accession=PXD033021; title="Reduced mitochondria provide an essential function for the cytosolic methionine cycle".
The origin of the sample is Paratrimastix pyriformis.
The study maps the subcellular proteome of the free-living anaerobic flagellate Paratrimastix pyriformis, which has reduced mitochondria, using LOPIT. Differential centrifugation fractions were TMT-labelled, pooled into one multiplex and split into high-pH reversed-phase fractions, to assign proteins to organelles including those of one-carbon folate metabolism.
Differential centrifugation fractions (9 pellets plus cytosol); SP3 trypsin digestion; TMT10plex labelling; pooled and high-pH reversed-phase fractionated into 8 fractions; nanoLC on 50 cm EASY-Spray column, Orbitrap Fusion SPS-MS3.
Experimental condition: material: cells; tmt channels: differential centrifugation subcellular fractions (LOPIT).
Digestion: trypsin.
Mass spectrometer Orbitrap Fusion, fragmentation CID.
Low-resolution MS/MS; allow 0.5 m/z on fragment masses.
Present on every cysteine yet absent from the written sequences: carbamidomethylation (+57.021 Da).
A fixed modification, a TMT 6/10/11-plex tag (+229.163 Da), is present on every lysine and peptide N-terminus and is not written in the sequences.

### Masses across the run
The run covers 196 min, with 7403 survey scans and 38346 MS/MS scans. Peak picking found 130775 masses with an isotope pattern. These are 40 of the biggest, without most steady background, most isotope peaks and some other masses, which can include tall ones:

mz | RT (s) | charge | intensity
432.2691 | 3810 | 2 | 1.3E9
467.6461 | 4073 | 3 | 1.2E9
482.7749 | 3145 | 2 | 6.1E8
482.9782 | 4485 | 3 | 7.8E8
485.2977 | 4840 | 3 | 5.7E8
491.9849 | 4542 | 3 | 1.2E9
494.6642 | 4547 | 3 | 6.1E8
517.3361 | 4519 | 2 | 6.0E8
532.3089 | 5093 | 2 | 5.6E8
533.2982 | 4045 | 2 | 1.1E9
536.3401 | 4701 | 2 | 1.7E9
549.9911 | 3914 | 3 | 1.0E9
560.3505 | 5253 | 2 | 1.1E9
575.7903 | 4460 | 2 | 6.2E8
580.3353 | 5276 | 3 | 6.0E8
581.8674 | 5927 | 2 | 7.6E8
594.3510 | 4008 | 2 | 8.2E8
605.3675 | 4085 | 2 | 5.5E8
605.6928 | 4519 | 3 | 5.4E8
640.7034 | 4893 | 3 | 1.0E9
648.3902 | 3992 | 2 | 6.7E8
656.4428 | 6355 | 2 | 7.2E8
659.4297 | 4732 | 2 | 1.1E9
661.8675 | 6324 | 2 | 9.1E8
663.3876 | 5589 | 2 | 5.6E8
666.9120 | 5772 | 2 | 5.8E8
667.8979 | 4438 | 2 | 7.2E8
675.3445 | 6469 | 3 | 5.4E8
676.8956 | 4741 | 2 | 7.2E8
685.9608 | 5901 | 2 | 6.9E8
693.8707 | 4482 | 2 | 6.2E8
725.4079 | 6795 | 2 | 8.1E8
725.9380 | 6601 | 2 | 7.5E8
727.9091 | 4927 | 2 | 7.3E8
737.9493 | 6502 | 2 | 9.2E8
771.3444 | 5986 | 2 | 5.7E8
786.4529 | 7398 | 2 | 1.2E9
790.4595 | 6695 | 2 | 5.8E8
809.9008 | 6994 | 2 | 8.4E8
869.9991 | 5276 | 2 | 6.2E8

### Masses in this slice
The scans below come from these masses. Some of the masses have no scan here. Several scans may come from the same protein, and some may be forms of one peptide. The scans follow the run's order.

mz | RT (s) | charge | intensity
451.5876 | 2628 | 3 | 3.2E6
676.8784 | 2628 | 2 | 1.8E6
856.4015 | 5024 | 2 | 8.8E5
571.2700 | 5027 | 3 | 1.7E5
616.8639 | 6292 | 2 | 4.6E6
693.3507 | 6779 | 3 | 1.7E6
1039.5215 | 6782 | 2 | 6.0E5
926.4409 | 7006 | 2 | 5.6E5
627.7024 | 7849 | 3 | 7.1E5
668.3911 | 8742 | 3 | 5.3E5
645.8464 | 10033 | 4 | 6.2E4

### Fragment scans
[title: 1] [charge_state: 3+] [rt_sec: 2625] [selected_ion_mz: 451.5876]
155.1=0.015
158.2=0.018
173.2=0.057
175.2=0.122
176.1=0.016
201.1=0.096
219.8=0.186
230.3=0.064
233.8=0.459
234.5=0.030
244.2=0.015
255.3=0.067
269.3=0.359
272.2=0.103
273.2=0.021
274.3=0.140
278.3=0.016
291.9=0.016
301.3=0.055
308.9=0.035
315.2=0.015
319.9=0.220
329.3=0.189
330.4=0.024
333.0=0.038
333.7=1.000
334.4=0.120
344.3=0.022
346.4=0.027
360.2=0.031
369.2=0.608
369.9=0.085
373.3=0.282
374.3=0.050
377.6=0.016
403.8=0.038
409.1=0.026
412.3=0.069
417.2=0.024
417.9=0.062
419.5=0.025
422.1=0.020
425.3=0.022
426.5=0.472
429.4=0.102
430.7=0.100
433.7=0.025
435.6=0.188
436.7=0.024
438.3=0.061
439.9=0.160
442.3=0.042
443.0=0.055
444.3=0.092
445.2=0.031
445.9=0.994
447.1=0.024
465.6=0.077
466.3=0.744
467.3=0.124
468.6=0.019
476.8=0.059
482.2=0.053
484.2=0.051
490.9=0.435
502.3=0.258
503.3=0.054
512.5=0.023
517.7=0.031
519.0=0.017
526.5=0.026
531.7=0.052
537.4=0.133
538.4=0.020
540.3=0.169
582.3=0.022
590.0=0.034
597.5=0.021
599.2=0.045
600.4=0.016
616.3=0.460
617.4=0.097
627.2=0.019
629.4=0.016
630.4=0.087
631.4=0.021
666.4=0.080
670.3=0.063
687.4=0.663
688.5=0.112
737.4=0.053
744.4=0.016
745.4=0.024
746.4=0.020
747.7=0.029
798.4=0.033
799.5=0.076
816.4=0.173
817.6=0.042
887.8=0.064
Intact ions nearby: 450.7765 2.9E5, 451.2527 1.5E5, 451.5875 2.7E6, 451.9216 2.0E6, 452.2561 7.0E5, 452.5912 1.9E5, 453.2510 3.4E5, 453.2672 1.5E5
Rank 1: VHAEANEVVR (confident, 99%)
Source protein: Interferon-related developmental regulator N-terminal domain-containing protein (PAPYR_4006, A0ABQ8UL64)
What each peak is:
y1 175.2
y2 274.3
y3 373.3
y4 502.3
y5 616.3
y6 687.4
y6^2 344.3
y7 816.4
y8^2 444.3
b1 329.3
b2 466.3
b2^2 233.8
b3 537.4
b3^2 269.3
b4 666.4
b4^2 333.7
b5 737.4
b5^2 369.2
b6^2 426.5
b7^2 490.9
b8^2 540.3
b9^2 590.0
a1 301.3
a2 438.3
precursor-H2O^3 445.9
y3 13C 374.3
b2 13C 467.3
y4 13C 503.3
b3 13C 538.4
y5 13C 617.4
y6 13C 688.5
y7 13C 817.6

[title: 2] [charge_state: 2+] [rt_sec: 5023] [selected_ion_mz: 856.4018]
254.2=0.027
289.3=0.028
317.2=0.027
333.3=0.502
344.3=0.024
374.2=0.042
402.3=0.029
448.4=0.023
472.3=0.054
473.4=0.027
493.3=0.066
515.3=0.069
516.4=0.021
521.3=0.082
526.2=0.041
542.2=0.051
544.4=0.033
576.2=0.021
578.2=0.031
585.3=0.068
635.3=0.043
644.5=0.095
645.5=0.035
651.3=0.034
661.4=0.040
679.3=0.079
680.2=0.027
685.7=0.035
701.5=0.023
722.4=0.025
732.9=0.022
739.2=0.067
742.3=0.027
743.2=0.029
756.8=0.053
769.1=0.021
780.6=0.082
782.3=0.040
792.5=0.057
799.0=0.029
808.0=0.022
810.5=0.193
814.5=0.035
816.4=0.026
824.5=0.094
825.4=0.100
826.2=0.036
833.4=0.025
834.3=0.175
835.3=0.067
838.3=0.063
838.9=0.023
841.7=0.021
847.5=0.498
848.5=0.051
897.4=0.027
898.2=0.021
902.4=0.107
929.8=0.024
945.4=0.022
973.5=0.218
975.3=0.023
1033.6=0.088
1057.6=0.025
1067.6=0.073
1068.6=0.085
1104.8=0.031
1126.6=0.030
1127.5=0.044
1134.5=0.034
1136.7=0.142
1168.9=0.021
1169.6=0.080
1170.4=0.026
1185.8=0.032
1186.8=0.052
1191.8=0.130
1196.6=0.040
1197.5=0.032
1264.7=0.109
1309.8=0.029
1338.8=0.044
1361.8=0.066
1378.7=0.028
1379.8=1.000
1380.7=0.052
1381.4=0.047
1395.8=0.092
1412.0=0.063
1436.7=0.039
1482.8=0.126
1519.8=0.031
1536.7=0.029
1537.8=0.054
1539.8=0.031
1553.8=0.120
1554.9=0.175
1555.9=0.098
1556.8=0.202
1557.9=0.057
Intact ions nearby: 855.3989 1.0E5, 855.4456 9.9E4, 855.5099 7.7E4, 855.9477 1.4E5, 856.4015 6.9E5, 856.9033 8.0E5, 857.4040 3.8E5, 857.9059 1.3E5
Rank 1: SGFGTMYYQDGTR (confident, 99%)
Source protein: MORN repeat-containing protein 3 (PAPYR_236, A0ABQ8UV72)
What each peak is:
y3 333.3
y4 448.4
y7 902.4
y8 1033.6
y9 1134.5
y11 1338.8
y12 1395.8
b1 317.2
b2 374.2
b3 521.3
b6 810.5
b7 973.5
b8 1136.7
b9 1264.7
b10 1379.8
b11 1436.7
b12 1537.8
y6-NH3 722.4
y12-NH3 1378.7
b6-H2O 792.5
b10-H2O 1361.8
b12-H2O 1519.8
a1 289.3
precursor-H2O^2 847.5
b10 13C 1380.7

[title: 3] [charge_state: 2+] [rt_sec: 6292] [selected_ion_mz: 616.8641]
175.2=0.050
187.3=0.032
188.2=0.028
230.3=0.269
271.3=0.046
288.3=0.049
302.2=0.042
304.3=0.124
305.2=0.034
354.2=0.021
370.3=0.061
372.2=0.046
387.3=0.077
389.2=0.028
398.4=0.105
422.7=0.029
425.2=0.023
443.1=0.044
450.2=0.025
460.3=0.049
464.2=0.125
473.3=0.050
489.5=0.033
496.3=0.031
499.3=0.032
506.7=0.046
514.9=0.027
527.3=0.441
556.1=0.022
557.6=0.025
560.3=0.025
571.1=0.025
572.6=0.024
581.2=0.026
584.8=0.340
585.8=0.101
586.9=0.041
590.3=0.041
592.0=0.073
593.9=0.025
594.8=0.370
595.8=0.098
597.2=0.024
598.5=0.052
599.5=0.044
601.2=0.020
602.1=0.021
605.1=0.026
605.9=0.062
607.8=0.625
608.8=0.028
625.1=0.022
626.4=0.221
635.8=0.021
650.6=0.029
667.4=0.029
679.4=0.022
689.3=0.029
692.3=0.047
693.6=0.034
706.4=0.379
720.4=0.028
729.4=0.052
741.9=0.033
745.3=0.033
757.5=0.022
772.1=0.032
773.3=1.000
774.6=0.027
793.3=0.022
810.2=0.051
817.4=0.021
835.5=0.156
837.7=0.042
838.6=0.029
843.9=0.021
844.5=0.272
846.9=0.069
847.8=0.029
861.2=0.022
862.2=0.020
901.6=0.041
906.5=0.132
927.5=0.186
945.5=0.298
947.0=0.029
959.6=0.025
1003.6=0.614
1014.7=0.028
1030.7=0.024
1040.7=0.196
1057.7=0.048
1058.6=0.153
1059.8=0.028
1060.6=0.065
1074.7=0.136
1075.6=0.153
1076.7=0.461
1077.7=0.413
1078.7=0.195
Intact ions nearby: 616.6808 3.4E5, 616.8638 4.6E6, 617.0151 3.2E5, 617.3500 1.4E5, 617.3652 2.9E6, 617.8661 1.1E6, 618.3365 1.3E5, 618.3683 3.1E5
Rank 1: PAEVFATLR (confident, 99%)
Source protein: ornithine decarboxylase (PAPYR_3205, A0ABQ8UN30)
What each peak is:
y1 175.2
y2 288.3
y3 389.2
y4 460.3
y5^2 304.3
y6 706.4
y7 835.5
y8 906.5
b2 398.4
b3 527.3
b4 626.4
b5 773.3
b6 844.5
b7 945.5
b8 1058.6
y3-NH3 372.2
b7-H2O 927.5
b8-H2O 1040.7
a2 370.3
a3 499.3
precursor-H2O^2 607.8

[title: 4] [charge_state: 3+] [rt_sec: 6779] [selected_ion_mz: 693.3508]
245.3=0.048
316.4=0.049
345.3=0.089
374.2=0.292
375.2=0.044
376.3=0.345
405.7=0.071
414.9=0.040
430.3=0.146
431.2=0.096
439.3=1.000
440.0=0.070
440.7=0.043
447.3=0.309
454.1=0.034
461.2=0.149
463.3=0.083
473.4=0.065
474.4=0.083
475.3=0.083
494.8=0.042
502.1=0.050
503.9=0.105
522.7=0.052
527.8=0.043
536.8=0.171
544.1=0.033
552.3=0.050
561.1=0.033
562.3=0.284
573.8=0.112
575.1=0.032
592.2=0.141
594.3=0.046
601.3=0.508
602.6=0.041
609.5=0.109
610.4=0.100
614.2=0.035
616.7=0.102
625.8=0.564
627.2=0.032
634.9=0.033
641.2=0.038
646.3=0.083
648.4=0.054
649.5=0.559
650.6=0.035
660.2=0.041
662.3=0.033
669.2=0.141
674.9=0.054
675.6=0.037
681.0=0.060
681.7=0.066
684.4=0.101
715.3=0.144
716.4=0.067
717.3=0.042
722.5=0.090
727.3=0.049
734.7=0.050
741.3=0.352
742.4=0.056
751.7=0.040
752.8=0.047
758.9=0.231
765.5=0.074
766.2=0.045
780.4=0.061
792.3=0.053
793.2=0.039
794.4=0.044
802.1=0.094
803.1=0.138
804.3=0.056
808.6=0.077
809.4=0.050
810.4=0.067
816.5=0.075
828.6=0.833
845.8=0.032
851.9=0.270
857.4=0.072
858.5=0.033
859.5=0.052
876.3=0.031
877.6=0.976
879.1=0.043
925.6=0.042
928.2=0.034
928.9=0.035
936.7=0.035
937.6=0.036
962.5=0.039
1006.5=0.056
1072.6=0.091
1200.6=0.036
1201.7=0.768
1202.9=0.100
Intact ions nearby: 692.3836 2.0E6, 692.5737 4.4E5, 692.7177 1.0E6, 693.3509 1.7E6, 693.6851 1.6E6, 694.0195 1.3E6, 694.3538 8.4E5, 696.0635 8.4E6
Rank 1: DPPAMSPFEPMSDAK (confident, 99%)
Source protein: ornithine decarboxylase (PAPYR_3205, A0ABQ8UN30)
What each peak is:
y1 376.3
y2 447.3
y3 562.3
y4 649.5
y5 780.4
y6 877.6
y6^2 439.3
y7 1006.5
y7^2 503.9
y9^2 625.8
y10^2 669.2
b1 345.3
b5 741.3
b6 828.6
b7 925.6
b7^2 463.3
b8 1072.6
b8^2 536.8
b9 1201.7
b9^2 601.3
b11^2 715.3
b12^2 758.9
b14^2 851.9
y4 13C 650.6
b5 13C 742.4

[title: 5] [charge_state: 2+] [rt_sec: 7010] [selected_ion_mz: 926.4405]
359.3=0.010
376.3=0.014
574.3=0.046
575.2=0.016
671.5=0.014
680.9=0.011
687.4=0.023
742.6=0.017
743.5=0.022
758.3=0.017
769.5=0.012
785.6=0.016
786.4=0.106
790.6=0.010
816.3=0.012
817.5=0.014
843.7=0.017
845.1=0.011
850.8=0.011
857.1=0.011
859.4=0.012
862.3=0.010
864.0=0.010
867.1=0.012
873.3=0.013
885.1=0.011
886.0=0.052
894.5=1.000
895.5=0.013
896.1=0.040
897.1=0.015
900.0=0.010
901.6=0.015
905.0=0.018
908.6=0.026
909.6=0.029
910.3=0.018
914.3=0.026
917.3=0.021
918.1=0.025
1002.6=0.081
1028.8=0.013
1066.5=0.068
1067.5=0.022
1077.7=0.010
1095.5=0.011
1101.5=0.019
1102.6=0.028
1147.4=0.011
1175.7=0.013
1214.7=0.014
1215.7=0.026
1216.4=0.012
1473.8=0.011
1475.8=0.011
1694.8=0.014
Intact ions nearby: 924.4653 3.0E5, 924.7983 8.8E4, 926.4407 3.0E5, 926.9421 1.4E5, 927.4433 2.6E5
Rank 1: unidentified

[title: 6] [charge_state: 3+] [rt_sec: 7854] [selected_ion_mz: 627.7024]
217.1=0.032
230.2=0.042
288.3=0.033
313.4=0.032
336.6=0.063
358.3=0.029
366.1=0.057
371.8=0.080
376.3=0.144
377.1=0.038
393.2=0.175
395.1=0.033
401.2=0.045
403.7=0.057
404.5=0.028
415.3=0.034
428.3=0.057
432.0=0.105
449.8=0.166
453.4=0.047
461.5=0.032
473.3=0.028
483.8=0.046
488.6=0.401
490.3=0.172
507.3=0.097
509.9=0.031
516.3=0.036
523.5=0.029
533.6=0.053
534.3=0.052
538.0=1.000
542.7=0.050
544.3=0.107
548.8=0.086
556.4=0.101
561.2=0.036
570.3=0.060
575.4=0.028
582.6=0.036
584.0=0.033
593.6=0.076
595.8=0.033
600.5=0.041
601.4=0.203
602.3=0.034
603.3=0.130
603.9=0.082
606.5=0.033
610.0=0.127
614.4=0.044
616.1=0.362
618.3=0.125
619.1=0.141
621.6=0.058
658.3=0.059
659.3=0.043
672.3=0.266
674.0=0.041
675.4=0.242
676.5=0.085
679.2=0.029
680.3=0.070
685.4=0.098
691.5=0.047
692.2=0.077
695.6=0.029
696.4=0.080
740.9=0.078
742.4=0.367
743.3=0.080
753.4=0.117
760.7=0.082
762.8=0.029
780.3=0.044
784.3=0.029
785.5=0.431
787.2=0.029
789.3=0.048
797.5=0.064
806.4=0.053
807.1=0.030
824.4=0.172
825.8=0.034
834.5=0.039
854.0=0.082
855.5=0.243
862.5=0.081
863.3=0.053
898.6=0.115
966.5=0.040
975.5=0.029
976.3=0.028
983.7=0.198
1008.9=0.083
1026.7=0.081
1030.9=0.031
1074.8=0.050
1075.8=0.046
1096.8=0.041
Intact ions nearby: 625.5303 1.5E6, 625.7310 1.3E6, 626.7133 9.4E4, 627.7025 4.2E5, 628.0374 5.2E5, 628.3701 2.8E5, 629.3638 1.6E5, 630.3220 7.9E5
Rank 1: AGGEQLLQIGFHILR (confident, 99%)
Source protein: Calpain-type cysteine protease ADL1 (PAPYR_1190, A0ABQ8USC0)
What each peak is:
y3 401.2
y5 685.4
y6 742.4
y7 855.5
y7^2 428.3
y8 983.7
y9^2 548.8
b2 358.3
b3 415.3
b4 544.3
b5 672.3
b6 785.5
b6^2 393.2
b7^2 449.8
b8 1026.7
b12^2 740.9
b13^2 797.5
b14^2 854.0
y13-H2O^2 753.4
y6 13C 743.3

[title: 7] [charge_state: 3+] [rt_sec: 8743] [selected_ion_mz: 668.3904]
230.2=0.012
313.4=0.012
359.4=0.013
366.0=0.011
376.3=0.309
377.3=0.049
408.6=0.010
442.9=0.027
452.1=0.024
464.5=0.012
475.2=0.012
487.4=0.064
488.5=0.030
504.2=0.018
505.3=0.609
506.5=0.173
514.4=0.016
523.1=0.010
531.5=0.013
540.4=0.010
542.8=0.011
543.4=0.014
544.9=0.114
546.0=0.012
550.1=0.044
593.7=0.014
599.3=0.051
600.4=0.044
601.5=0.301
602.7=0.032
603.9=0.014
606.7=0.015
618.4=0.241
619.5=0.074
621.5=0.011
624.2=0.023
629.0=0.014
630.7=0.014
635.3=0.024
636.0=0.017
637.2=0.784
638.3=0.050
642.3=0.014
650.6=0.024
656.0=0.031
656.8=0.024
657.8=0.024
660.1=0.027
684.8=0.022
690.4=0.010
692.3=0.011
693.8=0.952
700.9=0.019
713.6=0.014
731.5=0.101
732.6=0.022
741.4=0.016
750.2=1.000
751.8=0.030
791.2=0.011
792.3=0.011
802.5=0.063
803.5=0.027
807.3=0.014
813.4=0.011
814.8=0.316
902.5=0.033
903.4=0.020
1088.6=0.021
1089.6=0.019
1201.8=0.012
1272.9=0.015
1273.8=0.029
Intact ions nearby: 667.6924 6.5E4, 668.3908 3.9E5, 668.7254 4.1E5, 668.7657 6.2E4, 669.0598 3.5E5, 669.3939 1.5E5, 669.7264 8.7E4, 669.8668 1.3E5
Rank 1: QEAATTAWIAILEK (confident, 99%)
Source protein: Calpain-type cysteine protease ADL1 (PAPYR_1190, A0ABQ8USC0)
What each peak is:
y1 376.3
y2 505.3
y3 618.4
y4 731.5
y5 802.5
y9 1273.8
b7 902.5
b8 1088.6
b8^2 544.9
b9^2 601.5
b10^2 637.2
b11^2 693.8
b12^2 750.2
b13^2 814.8
b7-H2O^2 442.9
y1 13C 377.3
y2 13C 506.5
y3 13C 619.5
y4 13C 732.6
b7 13C 903.4
b8 13C 1089.6

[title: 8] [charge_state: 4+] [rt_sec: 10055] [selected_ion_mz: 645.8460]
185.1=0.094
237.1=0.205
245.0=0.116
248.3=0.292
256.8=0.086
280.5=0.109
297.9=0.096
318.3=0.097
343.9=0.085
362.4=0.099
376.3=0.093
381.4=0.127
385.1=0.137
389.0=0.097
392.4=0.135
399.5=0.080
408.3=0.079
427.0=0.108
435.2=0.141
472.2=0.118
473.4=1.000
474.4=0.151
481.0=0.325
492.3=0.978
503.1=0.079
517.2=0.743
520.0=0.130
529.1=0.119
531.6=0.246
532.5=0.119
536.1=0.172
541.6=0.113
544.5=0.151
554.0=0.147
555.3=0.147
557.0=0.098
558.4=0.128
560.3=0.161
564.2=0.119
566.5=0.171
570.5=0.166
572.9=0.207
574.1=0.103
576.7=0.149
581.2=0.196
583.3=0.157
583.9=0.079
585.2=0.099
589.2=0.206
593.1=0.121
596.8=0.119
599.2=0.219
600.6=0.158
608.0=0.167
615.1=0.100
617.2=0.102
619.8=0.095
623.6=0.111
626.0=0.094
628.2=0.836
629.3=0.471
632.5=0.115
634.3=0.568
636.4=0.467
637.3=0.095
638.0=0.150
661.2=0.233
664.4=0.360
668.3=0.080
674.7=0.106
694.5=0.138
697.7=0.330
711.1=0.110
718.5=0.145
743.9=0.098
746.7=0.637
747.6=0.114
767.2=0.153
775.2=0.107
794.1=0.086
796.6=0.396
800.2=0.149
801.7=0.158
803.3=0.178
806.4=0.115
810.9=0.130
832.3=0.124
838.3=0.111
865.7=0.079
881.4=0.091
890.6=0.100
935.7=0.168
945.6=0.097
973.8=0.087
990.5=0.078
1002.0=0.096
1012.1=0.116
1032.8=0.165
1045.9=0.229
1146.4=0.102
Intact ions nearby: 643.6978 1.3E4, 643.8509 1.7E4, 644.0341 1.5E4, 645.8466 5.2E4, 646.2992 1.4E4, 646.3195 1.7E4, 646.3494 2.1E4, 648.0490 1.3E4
Rank 1: TFGEPAEALFQALAEDTSPK (confident, 99%)
Source protein: Interferon-related developmental regulator N-terminal domain-containing protein (PAPYR_4006, A0ABQ8UL64)
What each peak is:
y1 376.3
y2 473.4
y3 560.3
y11^2 718.5
y12^2 775.2
b4 664.4
b11^2 711.1
b12^2 746.7
b3-H2O or b8^2 517.2
y2 13C 474.4

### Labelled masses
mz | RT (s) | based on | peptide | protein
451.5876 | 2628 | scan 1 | VHAEANEVVR | Interferon-related developmental regulator N-terminal domain-containing protein (A0ABQ8UL64)
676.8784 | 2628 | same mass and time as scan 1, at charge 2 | VHAEANEVVR | Interferon-related developmental regulator N-terminal domain-containing protein (A0ABQ8UL64)
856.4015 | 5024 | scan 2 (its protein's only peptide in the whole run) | SGFGTMYYQDGTR | MORN repeat-containing protein 3 (A0ABQ8UV72) (rests on one peptide)
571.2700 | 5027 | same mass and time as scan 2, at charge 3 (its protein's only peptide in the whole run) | SGFGTMYYQDGTR | MORN repeat-containing protein 3 (A0ABQ8UV72) (rests on one peptide)
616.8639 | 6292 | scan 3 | PAEVFATLR | ornithine decarboxylase (A0ABQ8UN30)
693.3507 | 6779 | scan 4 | DPPAMSPFEPMSDAK | ornithine decarboxylase (A0ABQ8UN30)
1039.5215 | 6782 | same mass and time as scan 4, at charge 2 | DPPAMSPFEPMSDAK | ornithine decarboxylase (A0ABQ8UN30)
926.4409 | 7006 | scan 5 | unknown | -
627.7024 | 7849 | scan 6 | AGGEQLLQIGFHILR | Calpain-type cysteine protease ADL1 (A0ABQ8USC0)
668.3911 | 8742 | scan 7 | QEAATTAWIAILEK | Calpain-type cysteine protease ADL1 (A0ABQ8USC0)
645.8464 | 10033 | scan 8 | TFGEPAEALFQALAEDTSPK | Interferon-related developmental regulator N-terminal domain-containing protein (A0ABQ8UL64)

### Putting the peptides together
- Scans 1 and 8: 2 peptides of Interferon-related developmental regulator N-terminal domain-containing protein (PAPYR_4006, A0ABQ8UL64). These scans cover residues 127-146 and 378-387 of its 446 residues.
- Scans 3 and 4: 2 peptides of ornithine decarboxylase (PAPYR_3205, A0ABQ8UN30). These scans cover residues 4-12 and 345-359 of its 455 residues.
- Scans 6 and 7: 2 peptides of Calpain-type cysteine protease ADL1 (PAPYR_1190, A0ABQ8USC0). These scans cover residues 1634-1647 and 1858-1872 of its 1951 residues.